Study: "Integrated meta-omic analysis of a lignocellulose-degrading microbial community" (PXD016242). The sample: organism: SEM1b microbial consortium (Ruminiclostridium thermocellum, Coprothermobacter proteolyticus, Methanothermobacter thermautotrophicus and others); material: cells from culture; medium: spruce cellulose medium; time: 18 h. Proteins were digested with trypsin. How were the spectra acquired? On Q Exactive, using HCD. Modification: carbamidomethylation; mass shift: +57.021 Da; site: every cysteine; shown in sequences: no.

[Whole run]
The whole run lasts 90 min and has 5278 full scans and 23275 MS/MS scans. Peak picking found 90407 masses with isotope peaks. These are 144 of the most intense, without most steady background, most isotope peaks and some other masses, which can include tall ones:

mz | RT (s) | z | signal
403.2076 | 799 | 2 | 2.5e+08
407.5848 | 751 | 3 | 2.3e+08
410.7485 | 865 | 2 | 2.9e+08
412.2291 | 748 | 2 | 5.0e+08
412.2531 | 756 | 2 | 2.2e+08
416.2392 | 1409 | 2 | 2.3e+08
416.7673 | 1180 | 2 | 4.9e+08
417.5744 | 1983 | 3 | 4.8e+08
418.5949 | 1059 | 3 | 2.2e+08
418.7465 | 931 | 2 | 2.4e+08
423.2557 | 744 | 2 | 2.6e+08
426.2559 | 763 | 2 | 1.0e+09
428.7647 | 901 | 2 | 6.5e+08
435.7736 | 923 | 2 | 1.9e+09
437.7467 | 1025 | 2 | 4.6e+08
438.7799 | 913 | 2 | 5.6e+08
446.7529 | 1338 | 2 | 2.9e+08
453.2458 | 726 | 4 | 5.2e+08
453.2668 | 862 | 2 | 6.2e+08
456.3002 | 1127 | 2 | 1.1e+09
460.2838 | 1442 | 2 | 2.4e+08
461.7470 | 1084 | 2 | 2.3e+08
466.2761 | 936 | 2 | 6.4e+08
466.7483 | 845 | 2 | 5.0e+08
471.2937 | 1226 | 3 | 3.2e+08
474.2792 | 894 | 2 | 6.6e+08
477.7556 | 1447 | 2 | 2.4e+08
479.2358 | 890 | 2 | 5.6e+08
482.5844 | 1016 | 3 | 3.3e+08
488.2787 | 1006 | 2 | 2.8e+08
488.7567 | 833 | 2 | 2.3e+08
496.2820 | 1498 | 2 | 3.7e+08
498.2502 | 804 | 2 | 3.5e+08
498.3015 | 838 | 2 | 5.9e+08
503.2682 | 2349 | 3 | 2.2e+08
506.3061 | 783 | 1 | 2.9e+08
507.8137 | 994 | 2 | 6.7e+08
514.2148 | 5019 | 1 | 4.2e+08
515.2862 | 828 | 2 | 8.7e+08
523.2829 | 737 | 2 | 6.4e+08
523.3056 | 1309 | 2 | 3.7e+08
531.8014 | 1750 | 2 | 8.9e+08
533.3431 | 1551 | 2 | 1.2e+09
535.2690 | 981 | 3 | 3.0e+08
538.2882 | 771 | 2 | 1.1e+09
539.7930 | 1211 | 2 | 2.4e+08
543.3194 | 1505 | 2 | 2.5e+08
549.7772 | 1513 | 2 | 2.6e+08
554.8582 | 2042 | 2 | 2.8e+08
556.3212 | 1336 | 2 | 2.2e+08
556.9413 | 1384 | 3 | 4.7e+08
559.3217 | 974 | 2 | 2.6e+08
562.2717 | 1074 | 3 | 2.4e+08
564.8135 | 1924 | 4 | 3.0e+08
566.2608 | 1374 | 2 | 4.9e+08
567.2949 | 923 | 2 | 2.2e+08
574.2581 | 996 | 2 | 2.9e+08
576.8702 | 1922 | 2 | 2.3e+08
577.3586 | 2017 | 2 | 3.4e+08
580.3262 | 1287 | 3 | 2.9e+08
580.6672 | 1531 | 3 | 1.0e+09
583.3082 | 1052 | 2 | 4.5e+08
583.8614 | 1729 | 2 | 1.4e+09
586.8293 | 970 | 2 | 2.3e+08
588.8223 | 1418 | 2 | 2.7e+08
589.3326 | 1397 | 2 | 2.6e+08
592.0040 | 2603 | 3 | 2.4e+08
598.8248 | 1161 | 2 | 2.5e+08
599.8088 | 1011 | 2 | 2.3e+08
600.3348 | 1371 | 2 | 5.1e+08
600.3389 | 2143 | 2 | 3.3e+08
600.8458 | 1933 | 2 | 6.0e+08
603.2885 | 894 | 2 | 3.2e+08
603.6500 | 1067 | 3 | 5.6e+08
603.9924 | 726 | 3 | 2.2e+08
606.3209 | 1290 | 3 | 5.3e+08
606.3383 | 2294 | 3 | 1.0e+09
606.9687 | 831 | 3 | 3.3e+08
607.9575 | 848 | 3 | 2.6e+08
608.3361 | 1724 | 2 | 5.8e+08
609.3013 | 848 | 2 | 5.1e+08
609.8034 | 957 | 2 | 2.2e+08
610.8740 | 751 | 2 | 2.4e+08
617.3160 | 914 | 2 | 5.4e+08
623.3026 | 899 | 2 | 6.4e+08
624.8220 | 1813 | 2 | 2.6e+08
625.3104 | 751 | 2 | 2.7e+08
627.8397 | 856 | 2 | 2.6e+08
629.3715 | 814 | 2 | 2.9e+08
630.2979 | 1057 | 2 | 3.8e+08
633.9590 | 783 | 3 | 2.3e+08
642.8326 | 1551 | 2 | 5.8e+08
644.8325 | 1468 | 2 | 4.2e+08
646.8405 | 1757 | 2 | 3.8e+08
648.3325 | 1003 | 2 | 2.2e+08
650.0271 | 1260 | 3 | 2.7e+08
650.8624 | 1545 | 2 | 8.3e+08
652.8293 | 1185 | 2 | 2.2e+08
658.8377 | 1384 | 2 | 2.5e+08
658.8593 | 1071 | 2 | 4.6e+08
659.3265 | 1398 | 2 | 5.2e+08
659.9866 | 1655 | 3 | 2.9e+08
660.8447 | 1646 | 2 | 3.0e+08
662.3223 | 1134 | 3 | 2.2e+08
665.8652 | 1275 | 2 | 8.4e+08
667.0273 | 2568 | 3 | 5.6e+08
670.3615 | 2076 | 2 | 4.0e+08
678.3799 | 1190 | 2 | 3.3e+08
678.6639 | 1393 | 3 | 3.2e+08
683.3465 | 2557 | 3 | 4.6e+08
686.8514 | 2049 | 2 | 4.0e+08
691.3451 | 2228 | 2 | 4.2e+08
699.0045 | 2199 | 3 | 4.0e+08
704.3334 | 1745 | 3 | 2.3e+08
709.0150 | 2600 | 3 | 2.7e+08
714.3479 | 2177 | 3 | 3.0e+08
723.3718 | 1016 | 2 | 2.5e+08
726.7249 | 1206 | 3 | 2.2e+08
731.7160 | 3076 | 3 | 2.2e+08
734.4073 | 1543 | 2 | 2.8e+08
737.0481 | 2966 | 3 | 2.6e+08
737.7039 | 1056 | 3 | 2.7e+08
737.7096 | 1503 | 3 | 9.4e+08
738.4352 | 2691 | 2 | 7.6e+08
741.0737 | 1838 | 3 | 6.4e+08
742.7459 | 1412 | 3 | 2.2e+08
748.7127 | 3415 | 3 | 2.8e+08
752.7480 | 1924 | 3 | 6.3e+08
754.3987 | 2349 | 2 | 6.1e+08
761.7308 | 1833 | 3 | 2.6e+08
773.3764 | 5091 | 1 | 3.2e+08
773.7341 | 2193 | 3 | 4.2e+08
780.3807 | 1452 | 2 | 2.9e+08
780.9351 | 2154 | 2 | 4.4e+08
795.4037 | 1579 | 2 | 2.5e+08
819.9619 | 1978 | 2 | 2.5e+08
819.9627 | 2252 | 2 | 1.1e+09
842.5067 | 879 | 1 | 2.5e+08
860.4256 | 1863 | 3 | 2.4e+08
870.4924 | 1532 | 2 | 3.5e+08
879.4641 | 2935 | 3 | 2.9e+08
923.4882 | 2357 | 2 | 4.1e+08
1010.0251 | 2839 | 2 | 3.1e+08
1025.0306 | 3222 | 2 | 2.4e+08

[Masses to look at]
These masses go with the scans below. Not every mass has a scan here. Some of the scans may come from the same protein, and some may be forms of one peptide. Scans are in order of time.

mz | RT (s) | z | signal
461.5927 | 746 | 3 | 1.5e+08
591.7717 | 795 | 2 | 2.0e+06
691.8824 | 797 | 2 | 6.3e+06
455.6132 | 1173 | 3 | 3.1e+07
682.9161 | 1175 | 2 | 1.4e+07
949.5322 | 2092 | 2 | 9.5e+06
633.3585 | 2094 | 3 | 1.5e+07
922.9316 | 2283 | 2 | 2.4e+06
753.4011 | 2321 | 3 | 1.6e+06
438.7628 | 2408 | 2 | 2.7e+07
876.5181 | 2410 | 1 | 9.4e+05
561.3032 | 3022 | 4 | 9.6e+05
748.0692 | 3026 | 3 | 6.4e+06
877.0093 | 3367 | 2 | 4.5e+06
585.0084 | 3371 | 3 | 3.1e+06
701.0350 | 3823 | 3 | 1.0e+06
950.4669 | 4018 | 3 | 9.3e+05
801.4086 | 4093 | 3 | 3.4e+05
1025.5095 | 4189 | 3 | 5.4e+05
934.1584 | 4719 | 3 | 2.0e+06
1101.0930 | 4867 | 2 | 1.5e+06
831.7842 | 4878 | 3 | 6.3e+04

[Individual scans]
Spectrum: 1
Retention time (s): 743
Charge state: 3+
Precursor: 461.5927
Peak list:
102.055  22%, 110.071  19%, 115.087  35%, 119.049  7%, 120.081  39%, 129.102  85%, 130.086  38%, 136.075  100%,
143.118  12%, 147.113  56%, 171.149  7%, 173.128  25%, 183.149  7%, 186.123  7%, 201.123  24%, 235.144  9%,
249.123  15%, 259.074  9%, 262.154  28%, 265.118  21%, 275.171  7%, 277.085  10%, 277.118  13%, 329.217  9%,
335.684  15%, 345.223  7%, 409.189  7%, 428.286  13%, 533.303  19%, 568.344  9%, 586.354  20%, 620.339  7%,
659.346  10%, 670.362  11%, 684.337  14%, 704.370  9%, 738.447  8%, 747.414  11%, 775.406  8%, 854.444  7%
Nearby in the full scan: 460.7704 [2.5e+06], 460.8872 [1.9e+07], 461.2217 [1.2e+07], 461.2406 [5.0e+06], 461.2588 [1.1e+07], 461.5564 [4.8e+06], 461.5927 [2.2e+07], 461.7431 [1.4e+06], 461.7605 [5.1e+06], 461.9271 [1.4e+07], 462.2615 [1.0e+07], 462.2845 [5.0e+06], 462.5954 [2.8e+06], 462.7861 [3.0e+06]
Top hit: no peptide assigned

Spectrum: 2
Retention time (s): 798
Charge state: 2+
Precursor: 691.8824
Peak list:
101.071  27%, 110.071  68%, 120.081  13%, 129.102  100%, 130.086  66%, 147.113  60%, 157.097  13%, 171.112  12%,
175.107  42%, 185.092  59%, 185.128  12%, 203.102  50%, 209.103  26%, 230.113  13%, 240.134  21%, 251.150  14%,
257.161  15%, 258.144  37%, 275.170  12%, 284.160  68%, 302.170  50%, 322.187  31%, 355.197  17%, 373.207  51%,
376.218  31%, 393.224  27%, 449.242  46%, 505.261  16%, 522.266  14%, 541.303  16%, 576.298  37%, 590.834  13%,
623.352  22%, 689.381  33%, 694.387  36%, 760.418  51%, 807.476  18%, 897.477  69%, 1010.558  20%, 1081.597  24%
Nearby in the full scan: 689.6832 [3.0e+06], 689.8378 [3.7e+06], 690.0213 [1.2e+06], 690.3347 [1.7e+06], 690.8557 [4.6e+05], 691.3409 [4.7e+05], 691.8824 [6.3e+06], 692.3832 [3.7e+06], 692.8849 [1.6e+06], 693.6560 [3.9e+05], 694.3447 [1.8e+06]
Top hit: no confident match

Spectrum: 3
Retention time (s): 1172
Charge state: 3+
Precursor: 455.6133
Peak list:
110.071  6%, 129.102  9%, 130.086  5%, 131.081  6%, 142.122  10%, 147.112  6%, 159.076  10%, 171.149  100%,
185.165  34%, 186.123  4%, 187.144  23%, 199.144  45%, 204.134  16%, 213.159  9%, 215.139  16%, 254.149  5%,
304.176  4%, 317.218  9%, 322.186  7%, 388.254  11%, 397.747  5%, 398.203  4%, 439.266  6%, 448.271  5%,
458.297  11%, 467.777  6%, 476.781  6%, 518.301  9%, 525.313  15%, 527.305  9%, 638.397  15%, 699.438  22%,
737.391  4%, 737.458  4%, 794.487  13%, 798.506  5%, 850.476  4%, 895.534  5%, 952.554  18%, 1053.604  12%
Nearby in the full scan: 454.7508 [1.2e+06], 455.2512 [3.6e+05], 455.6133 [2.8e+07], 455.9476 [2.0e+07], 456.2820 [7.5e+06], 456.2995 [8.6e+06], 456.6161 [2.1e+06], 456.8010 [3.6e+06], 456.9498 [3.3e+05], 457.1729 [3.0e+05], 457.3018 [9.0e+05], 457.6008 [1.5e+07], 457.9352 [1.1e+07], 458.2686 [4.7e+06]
Top hit: VVITGTGVIHALGK
Match confidence: firm
Source protein: 3-oxoacyl-[acyl-carrier-protein] synthase 2 (fabF, L7VRH8, Thermoclostridium stercorarium)
Marked peaks: {"147.112": "y1", "204.134": "y2", "317.218": "y3", "388.254": "y4", "525.313": "y5", "638.397": "y6", "794.487": "y8", "397.747": "y8++", "895.534": "y9", "448.271": "y9++", "952.554": "y10", "476.781": "y10++", "1053.604": "y11", "527.305": "y11++", "199.144": "b2", "129.102": "y1-H2O", "130.086": "y1-NH3", "186.123": "y2-H2O", "439.266": "y9-H2O++", "467.777": "y10-H2O++", "518.301": "y11-H2O++", "171.149": "a2", "131.081": "internal TG-CO", "159.076": "internal TG", "185.165": "internal VI-CO", "187.144": "internal IT-CO", "213.159": "internal VI", "215.139": "internal IT", "322.186": "internal IHA", "110.071": "Imm-H"}

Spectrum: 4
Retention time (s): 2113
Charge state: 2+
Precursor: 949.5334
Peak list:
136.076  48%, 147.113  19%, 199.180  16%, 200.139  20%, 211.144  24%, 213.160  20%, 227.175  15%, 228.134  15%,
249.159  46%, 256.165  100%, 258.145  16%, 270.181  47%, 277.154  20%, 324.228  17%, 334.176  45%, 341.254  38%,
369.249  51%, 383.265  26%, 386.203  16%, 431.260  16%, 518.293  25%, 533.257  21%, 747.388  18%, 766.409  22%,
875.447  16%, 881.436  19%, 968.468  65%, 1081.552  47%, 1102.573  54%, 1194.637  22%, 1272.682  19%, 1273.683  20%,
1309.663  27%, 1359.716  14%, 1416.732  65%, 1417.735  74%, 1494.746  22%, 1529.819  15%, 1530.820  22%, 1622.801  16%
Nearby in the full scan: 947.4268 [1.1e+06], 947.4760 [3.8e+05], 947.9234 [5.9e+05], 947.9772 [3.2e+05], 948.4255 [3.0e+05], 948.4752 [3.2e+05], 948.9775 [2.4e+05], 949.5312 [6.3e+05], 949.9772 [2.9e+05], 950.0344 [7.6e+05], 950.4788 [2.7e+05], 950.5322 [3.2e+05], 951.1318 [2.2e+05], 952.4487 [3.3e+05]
Top hit: VGVIIGSGIGGIQTLEEQK
Match confidence: firm
Source protein: 3-oxoacyl-[acyl-carrier-protein] synthase 2 (fabF, L7VRH8, Thermoclostridium stercorarium)
Marked peaks: {"147.113": "y1", "533.257": "y4", "747.388": "y6", "875.447": "y7", "1102.573": "y10", "1272.682": "y12", "1359.716": "y13", "1416.732": "y14", "1529.819": "y15", "256.165": "b3", "369.249": "b4", "258.145": "y2-NH3", "386.203": "y3-H2O", "341.254": "a4", "228.134": "internal GIG", "270.181": "internal GVI", "383.265": "internal GVII", "1273.683": "y12 iso1", "1417.735": "y14 iso1", "1530.820": "y15 iso1"}
Likely interfering peptide: LYGAGQDLLSDTFSGNIK, charge 2, m/z 949.98; its peaks: b2 277.154, b3 334.176, y4 431.260, y5 518.293, y7 766.409, y8 881.436, y9 968.468, y10 1081.552, y11 1194.637, y12 1309.663, y14 1494.746, y16 1622.801

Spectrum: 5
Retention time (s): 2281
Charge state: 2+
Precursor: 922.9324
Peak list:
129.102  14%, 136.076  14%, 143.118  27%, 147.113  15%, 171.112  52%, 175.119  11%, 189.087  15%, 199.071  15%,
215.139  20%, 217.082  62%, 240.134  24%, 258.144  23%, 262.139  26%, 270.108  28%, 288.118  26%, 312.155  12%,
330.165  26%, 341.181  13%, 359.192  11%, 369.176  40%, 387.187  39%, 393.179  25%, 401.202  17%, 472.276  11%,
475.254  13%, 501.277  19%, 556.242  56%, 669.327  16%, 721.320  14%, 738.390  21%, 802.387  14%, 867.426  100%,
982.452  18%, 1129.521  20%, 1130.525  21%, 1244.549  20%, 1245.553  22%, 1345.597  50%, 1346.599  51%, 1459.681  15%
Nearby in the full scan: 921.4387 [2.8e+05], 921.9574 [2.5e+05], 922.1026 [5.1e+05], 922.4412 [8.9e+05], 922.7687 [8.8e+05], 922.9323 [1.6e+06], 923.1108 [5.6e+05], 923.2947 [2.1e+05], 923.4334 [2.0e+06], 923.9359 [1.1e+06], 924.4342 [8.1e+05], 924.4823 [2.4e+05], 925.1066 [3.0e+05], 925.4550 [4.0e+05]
Top hit: VASEITDFDPTLYMDK
Match confidence: firm
Source protein: 3-oxoacyl-[acyl-carrier-protein] synthase 2 (fabF, L7VRH8, Thermoclostridium stercorarium)
Marked peaks: {"147.113": "y1", "262.139": "y2", "393.179": "y3", "556.242": "y4", "669.327": "y5", "867.426": "y7", "982.452": "y8", "1129.521": "y9", "1244.549": "y10", "1345.597": "y11", "171.112": "b2", "258.144": "b3", "387.187": "b4", "129.102": "y1-H2O", "240.134": "b3-H2O", "369.176": "b4-H2O", "143.118": "a2", "359.192": "a4", "189.087": "internal SE-CO", "199.071": "internal SE-H2O", "215.139": "internal IT", "217.082": "internal SE", "270.108": "internal ASE-H2O", "288.118": "internal ASE", "312.155": "internal SEI-H2O", "330.165": "internal SEI", "401.202": "internal ASEI", "475.254": "internal PTLY", "721.320": "internal PTLYMD", "136.076": "Imm-Y", "1130.525": "y9 iso1", "1245.553": "y10 iso1", "1346.599": "y11 iso1"}

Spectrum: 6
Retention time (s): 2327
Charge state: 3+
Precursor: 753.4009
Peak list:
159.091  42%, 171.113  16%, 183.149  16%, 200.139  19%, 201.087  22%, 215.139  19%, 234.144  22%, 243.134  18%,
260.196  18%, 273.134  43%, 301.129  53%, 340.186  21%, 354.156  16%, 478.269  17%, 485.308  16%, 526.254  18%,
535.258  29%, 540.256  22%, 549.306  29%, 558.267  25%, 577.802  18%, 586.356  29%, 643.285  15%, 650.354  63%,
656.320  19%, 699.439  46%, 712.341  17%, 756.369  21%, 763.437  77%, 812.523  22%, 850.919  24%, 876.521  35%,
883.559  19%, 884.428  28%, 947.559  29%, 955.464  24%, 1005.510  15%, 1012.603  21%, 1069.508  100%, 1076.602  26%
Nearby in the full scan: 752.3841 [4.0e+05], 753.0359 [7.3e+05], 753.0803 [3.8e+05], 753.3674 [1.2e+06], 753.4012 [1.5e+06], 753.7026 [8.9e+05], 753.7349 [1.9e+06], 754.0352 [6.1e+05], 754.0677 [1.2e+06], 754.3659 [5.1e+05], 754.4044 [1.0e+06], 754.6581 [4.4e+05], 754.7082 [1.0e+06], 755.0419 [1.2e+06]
Top hit: SM[Oxidation]TGHLLGAAGGIEAIITAM[Oxidation]ALK
Match confidence: firm
Source protein: 3-oxoacyl-[acyl-carrier-protein] synthase 2 (fabF, L7VRH8, Thermoclostridium stercorarium)
Marked peaks: {"260.196": "y2", "478.269": "y4", "549.306": "y5", "650.354": "y6", "763.437": "y7", "876.521": "y8", "947.559": "y9", "1076.602": "y10", "643.285": "b6", "756.369": "b7", "884.428": "b9", "955.464": "b10", "1069.508": "b12", "535.258": "b12++", "656.320": "b14++", "485.308": "y5-CH4SO", "586.356": "y6-CH4SO", "699.439": "y7-CH4SO", "812.523": "y8-CH4SO", "883.559": "y9-CH4SO", "1012.603": "y10-CH4SO", "1005.510": "b12-CH4SO", "526.254": "b12-H2O++", "171.113": "internal LG", "201.087": "internal EA", "215.139": "internal IT", "243.134": "internal IE"}

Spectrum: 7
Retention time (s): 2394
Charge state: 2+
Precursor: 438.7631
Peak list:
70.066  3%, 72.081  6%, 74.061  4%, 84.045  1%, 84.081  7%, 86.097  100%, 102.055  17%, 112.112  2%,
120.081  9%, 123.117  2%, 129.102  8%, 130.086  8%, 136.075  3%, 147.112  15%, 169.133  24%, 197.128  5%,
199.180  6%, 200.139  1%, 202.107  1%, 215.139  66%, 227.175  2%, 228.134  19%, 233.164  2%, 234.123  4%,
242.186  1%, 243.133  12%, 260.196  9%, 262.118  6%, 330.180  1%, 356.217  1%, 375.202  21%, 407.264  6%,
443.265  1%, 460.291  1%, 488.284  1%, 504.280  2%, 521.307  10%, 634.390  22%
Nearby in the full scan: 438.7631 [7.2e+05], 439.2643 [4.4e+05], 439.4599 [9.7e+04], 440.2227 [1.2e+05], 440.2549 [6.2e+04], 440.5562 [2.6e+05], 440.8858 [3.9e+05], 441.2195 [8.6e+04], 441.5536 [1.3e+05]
Top hit: EILNFLK
Match confidence: firm
Source protein: Macro domain-containing protein (ymdB, F4LVS6, Tepidanaerobacter acetatoxydans)
Marked peaks: {"147.112": "y1", "260.196": "y2", "407.264": "y3", "521.307": "y4", "634.390": "y5", "243.133": "b2", "356.217": "b3", "129.102": "y1-H2O", "130.086": "y1-NH3", "242.186": "y2-H2O", "504.280": "y4-NH3", "102.055": "a1", "215.139": "a2", "199.180": "internal IL-CO", "200.139": "internal LN-CO", "227.175": "internal IL", "228.134": "internal LN", "234.123": "internal NF-CO", "262.118": "internal NF", "375.202": "internal LNF", "488.284": "internal ILNF", "84.045": "Imm-E-H2O", "84.081": "Imm-K-NH3", "86.097": "Imm-L/I", "120.081": "Imm-F"}

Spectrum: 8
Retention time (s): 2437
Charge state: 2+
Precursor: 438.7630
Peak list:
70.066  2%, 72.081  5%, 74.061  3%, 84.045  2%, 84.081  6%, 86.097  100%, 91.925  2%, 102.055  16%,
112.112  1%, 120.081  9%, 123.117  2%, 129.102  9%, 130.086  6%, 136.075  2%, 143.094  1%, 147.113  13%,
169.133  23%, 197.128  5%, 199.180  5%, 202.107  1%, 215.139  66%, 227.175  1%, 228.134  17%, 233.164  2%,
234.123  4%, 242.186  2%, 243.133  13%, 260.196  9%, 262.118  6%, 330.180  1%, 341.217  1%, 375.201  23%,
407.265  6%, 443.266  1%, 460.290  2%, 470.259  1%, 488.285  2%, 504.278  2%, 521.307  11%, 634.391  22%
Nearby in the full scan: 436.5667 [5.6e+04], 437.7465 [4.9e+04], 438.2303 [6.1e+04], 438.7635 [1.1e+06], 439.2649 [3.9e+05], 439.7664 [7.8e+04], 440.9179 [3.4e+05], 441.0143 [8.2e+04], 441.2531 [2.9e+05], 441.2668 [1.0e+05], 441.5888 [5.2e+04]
The same precursor as scan 7. The peaks in common include scan 7's b2, y1, y2, y3, y4 and y5.
Top hit: EILNFLK
Match confidence: firm
Source protein: Macro domain-containing protein (ymdB, F4LVS6, Tepidanaerobacter acetatoxydans)
Marked peaks: {"147.113": "y1", "260.196": "y2", "407.265": "y3", "521.307": "y4", "634.391": "y5", "243.133": "b2", "470.259": "b4", "129.102": "y1-H2O", "130.086": "y1-NH3", "242.186": "y2-H2O", "504.278": "y4-NH3", "102.055": "a1", "215.139": "a2", "199.180": "internal IL-CO", "227.175": "internal IL", "228.134": "internal LN", "234.123": "internal NF-CO", "262.118": "internal NF", "341.217": "internal ILN", "375.201": "internal LNF", "488.285": "internal ILNF", "84.045": "Imm-E-H2O", "84.081": "Imm-K-NH3", "86.097": "Imm-L/I", "120.081": "Imm-F"}

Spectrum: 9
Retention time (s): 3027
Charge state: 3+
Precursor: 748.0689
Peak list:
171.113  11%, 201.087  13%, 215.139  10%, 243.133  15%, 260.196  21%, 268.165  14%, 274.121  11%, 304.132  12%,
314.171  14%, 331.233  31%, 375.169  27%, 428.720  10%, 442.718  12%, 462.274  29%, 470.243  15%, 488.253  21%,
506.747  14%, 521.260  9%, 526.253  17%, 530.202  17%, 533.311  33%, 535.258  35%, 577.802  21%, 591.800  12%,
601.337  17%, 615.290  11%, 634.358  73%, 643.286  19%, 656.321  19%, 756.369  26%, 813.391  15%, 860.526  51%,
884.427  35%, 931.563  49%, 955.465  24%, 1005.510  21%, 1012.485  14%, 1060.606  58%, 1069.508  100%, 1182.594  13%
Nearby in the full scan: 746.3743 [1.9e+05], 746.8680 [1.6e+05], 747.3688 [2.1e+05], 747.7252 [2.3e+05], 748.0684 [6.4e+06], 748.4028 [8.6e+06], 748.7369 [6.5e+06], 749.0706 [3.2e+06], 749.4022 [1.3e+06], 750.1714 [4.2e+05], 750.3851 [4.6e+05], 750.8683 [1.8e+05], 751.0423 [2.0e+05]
Compared with scan 6, this peptide measures about 16.00 Da lighter. Shared peaks include scan 6's b6, b7, b9, b10, b12, b12++, b14++ and y2. Shifted by that mass: that scan's y4 to 462.274, y5 to 533.311, y6 to 634.358, y8 to 860.526, y9 to 931.563.
Top hit: SM[Oxidation]TGHLLGAAGGIEAIITAMALK
Match confidence: firm
Source protein: 3-oxoacyl-[acyl-carrier-protein] synthase 2 (fabF, L7VRH8, Thermoclostridium stercorarium)
Marked peaks: {"260.196": "y2", "331.233": "y3", "462.274": "y4", "533.311": "y5", "634.358": "y6", "860.526": "y8", "931.563": "y9", "1060.606": "y10", "530.202": "b5", "643.286": "b6", "756.369": "b7", "813.391": "b8", "884.427": "b9", "442.718": "b9++", "955.465": "b10", "1012.485": "b11", "506.747": "b11++", "1069.508": "b12", "535.258": "b12++", "1182.594": "b13", "591.800": "b13++", "656.321": "b14++", "1005.510": "b12-CH4SO", "526.253": "b12-H2O++", "615.290": "a6", "171.113": "internal LG", "201.087": "internal EA", "215.139": "internal IT", "243.133": "internal IE", "274.121": "internal AMA", "304.132": "internal TAM", "314.171": "internal IEA", "375.169": "internal TAMA"}

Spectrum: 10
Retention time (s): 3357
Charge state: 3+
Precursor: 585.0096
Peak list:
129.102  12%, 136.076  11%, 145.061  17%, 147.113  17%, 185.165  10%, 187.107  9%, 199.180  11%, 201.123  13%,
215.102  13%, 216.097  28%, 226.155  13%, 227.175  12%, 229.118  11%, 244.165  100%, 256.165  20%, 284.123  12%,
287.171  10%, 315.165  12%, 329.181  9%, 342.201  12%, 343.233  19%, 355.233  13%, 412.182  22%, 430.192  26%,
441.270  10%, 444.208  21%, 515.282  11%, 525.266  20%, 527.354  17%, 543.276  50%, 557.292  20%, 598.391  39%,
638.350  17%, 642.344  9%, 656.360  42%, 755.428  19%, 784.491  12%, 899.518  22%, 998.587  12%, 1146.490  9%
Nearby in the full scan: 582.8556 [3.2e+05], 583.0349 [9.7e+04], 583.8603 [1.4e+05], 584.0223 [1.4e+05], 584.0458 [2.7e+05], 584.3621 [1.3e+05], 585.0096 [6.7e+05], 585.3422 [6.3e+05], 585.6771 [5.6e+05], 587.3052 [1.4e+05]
Top hit: SGAVDIIVVDSVAALVPK
Match confidence: firm
Source protein: Protein RecA (recA, A0A1H2YAW7, Tepidimicrobium xylanilyticum)
Marked peaks: {"147.113": "y1", "244.165": "y2", "343.233": "y3", "527.354": "y5", "598.391": "y6", "784.491": "y8", "899.518": "y9", "998.587": "y10", "145.061": "b2", "216.097": "b3", "315.165": "b4", "430.192": "b5", "543.276": "b6", "656.360": "b7", "755.428": "b8", "129.102": "y1-H2O", "226.155": "y2-H2O", "412.182": "b5-H2O", "525.266": "b6-H2O", "638.350": "b7-H2O", "287.171": "a4", "515.282": "a6", "187.107": "internal SV", "199.180": "internal II-CO", "201.123": "internal DI-CO", "215.102": "internal VD", "227.175": "internal II", "229.118": "internal DI", "256.165": "internal AAL", "329.181": "internal SVAA", "342.201": "internal DII", "355.233": "internal VAAL", "441.270": "internal VDII"}

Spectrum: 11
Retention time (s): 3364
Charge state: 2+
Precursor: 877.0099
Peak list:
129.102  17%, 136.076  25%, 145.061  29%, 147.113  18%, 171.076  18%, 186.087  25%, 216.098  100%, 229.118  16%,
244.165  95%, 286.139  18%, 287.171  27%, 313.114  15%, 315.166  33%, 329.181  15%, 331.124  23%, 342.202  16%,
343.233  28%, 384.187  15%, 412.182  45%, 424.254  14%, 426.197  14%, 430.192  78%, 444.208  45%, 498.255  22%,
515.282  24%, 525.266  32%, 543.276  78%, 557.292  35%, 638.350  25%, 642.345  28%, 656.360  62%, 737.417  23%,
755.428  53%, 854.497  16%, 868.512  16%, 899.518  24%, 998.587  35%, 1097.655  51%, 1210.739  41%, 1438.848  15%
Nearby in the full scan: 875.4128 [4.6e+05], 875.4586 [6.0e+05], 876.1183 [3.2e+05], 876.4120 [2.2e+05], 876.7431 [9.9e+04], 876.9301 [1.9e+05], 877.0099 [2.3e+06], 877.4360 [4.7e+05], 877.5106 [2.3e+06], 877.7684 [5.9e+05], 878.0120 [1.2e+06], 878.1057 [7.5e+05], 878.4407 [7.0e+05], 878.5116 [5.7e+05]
Same neutral mass as scan 10, in a different charge state and at about the same time. Recurring here: that scan's b6, b7, b8, y1, y2, y3, y9 and y10.
Top hit: SGAVDIIVVDSVAALVPK
Match confidence: firm
Source protein: Protein RecA (recA, A0A1H2YAW7, Tepidimicrobium xylanilyticum)
Marked peaks: {"147.113": "y1", "244.165": "y2", "343.233": "y3", "899.518": "y9", "998.587": "y10", "1097.655": "y11", "1210.739": "y12", "1438.848": "y14", "145.061": "b2", "216.098": "b3", "315.166": "b4", "430.192": "b5", "543.276": "b6", "656.360": "b7", "755.428": "b8", "854.497": "b9", "129.102": "y1-H2O", "412.182": "b5-H2O", "525.266": "b6-H2O", "638.350": "b7-H2O", "737.417": "b8-H2O", "287.171": "a4", "515.282": "a6", "229.118": "internal DI", "286.139": "internal AVD", "329.181": "internal SVAA", "342.202": "internal DII"}

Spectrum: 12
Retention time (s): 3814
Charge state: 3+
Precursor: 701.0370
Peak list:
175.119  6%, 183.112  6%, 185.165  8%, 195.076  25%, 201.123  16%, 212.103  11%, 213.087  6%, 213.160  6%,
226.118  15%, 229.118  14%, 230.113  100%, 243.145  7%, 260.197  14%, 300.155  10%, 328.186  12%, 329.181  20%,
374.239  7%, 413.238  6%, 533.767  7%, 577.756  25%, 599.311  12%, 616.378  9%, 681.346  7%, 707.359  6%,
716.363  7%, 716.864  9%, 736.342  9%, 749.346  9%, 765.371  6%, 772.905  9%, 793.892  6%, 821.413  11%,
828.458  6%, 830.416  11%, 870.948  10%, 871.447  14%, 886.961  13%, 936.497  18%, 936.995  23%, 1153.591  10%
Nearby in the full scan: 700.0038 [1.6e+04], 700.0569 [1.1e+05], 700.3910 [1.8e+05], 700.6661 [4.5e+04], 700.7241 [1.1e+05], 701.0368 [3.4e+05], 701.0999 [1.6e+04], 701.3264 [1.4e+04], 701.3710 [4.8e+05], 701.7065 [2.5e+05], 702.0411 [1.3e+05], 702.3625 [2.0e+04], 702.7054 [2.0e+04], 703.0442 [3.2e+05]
Top hit: none found

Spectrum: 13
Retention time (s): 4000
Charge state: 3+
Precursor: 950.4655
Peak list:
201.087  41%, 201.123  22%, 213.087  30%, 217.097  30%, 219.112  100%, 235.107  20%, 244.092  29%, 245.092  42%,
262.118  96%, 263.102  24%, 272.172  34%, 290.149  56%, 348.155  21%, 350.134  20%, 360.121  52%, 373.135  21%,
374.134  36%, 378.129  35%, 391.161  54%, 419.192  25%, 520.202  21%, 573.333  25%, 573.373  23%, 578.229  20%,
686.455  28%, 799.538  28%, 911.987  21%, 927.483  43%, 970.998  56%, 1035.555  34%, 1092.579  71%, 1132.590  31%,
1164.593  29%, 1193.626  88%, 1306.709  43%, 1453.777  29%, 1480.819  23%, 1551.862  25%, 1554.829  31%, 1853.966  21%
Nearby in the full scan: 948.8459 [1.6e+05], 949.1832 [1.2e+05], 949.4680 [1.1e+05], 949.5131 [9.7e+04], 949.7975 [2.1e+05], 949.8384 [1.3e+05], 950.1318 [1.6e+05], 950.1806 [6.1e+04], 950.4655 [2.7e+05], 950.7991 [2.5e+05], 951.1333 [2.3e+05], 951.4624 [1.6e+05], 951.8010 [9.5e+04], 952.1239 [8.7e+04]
Top hit: no confident match

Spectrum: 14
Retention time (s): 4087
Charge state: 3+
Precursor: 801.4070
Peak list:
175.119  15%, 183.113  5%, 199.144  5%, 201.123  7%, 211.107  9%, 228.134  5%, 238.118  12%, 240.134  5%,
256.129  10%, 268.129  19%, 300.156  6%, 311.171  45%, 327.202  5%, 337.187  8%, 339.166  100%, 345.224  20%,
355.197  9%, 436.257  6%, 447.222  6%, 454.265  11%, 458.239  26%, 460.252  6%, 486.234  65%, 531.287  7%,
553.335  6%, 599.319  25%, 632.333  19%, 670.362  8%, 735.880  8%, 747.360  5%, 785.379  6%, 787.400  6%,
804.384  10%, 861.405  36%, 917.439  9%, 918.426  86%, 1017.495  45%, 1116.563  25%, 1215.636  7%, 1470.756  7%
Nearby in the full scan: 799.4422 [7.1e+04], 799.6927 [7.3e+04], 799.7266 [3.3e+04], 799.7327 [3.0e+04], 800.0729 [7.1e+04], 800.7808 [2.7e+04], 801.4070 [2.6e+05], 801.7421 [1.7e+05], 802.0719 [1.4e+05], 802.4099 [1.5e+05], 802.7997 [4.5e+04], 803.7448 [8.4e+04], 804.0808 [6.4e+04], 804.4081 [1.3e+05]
Top hit: no peptide assigned

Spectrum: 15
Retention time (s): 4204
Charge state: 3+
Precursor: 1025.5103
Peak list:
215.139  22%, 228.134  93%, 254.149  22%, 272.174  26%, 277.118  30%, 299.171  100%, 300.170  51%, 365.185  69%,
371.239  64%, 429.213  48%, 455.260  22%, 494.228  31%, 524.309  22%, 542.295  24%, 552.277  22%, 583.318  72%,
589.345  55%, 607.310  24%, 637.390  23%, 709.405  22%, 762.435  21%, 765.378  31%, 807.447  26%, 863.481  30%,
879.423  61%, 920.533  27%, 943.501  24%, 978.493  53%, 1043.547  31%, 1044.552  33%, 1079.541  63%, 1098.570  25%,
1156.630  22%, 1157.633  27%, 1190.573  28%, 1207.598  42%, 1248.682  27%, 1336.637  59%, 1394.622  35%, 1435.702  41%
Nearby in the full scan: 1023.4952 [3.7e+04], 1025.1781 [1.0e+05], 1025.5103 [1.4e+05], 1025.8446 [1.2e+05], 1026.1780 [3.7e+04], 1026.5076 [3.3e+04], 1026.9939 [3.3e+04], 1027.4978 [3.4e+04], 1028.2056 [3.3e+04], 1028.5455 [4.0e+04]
Top hit: VQAVGNIDSTLFEYTVEQTVNSALESMK as its M+1 isotope
Match confidence: firm
Source protein: Neutral ceramidase (COPRO5265_1503, B5Y681, Coprothermobacter proteolyticus)
Marked peaks: {"365.185": "y3", "494.228": "y4", "607.310": "y5", "765.378": "y7", "879.423": "y8", "978.493": "y9", "1079.541": "y10", "1207.598": "y11", "1336.637": "y12", "1435.702": "y13", "228.134": "b2", "299.171": "b3", "455.260": "b5", "1098.570": "b11", "1190.573": "y11-NH3", "552.277": "b6-NH3", "215.139": "internal TL", "277.118": "internal FE"}

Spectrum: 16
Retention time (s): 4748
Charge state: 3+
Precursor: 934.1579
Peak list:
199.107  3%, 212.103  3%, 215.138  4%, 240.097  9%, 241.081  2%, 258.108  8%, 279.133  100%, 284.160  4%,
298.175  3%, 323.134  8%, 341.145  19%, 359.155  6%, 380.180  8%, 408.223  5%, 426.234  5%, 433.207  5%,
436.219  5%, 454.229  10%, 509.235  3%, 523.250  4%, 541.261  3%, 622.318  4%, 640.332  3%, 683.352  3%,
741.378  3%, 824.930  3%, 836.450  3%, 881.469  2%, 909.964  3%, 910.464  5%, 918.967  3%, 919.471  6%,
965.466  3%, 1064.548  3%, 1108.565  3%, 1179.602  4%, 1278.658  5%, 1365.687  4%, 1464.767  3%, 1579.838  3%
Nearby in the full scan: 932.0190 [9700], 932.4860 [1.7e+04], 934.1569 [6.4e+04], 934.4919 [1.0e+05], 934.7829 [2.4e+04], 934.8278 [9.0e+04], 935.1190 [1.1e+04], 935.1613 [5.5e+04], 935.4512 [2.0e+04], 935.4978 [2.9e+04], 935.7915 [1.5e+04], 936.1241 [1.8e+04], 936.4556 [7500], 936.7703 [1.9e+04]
Top hit: IVSGDGFFQRDLSVLNIGNVYAGETK as its M+1 isotope
Match confidence: tentative
Source protein: PKD domain containing protein (Cthe_1235, A3DET8, Acetivibrio thermocellus), if the peptide is right
Marked peaks: {"1278.658": "y12", "1464.767": "y14", "454.229": "b5-H2O"}

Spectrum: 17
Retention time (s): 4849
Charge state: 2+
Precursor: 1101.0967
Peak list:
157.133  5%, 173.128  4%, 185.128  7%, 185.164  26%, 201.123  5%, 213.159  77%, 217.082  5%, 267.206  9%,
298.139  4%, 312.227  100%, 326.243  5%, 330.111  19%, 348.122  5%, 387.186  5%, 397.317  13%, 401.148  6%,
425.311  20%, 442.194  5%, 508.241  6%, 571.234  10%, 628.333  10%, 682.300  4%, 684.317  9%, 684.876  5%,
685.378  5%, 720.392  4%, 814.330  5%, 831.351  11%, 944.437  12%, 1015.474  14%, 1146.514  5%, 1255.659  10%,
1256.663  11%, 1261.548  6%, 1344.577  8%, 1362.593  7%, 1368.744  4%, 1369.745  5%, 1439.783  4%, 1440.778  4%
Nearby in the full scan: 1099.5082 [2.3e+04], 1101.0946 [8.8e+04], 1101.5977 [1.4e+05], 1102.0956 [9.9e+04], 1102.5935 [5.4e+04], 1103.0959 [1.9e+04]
Top hit: no reliable match

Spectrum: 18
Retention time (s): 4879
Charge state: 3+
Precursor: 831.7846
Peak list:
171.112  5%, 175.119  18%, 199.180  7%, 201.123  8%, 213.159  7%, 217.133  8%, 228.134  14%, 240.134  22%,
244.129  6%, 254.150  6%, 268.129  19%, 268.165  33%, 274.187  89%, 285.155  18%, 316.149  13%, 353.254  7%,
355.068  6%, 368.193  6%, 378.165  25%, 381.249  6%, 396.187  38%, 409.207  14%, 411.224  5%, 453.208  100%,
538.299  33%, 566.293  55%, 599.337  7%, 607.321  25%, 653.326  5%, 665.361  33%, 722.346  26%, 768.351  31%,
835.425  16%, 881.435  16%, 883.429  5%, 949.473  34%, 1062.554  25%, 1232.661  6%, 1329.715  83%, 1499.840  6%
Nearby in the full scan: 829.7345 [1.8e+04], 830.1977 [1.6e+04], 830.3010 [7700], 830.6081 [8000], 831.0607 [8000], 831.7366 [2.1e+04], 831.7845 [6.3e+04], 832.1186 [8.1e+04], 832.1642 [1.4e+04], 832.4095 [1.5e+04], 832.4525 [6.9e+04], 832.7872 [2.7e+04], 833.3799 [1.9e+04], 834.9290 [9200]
Top hit: [Gln->pyro-Glu]-QGVQGISDLIAVPGLINLDFADVR
Match confidence: firm
Source protein: Cell division protein FtsZ (ftsZ, F4LT24, Tepidanaerobacter acetatoxydans)
Marked peaks: {"175.119": "y1", "274.187": "y2", "607.321": "y5", "722.346": "y6", "835.425": "y7", "949.473": "y8", "1062.554": "y9", "1232.661": "y11", "1329.715": "y12", "665.361": "y12++", "268.129": "b3", "396.187": "b4", "453.208": "b5", "566.293": "b6", "653.326": "b7", "768.351": "b8", "881.435": "b9", "240.134": "a3", "368.193": "a4", "538.299": "a6", "171.112": "internal GI", "201.123": "internal IS", "228.134": "internal VQ", "254.150": "internal VPG", "268.165": "internal AVP", "285.155": "internal GVQ", "316.149": "internal ISD", "381.249": "internal IAVP"}

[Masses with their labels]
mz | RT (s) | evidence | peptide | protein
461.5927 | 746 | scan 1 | unassigned | -
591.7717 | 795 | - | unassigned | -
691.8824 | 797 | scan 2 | unassigned | -
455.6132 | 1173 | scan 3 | VVITGTGVIHALGK | fabF
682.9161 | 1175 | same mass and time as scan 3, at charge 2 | VVITGTGVIHALGK | fabF
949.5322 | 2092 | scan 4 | VGVIIGSGIGGIQTLEEQK | fabF
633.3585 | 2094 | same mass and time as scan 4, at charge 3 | VGVIIGSGIGGIQTLEEQK | fabF
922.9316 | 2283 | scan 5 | VASEITDFDPTLYMDK | fabF
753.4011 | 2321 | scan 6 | SM[Oxidation]TGHLLGAAGGIEAIITAM[Oxidation]ALK | fabF
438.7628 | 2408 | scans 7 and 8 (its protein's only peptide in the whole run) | EILNFLK | ymdB (rests on one peptide)
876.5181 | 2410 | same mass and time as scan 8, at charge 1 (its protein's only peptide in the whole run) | EILNFLK | ymdB (rests on one peptide)
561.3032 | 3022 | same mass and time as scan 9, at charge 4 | SM[Oxidation]TGHLLGAAGGIEAIITAMALK | fabF
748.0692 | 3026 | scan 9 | SM[Oxidation]TGHLLGAAGGIEAIITAMALK | fabF
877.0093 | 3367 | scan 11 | SGAVDIIVVDSVAALVPK | recA
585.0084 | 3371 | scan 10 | SGAVDIIVVDSVAALVPK | recA
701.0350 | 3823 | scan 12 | unassigned | -
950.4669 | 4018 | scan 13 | unassigned | -
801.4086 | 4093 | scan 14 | unassigned | -
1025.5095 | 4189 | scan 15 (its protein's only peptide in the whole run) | VQAVGNIDSTLFEYTVEQTVNSALESMK as its M+1 isotope | Neutral ceramidase (B5Y681) (rests on one peptide)
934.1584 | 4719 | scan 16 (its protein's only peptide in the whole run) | IVSGDGFFQRDLSVLNIGNVYAGETK as its M+1 isotope (uncertain) | PKD domain containing protein (A3DET8), if the peptide is right (rests on one peptide)
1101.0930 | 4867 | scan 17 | unassigned | -
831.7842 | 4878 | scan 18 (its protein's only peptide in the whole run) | [Gln->pyro-Glu]-QGVQGISDLIAVPGLINLDFADVR | ftsZ (rests on one peptide)

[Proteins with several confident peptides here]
- Scans 3, 4, 5, 6 and 9: 4 peptides of 3-oxoacyl-[acyl-carrier-protein] synthase 2 (fabF, L7VRH8, Thermoclostridium stercorarium). These scans cover residues 5-18, 49-64, 100-118 and 335-357 of its 411 residues.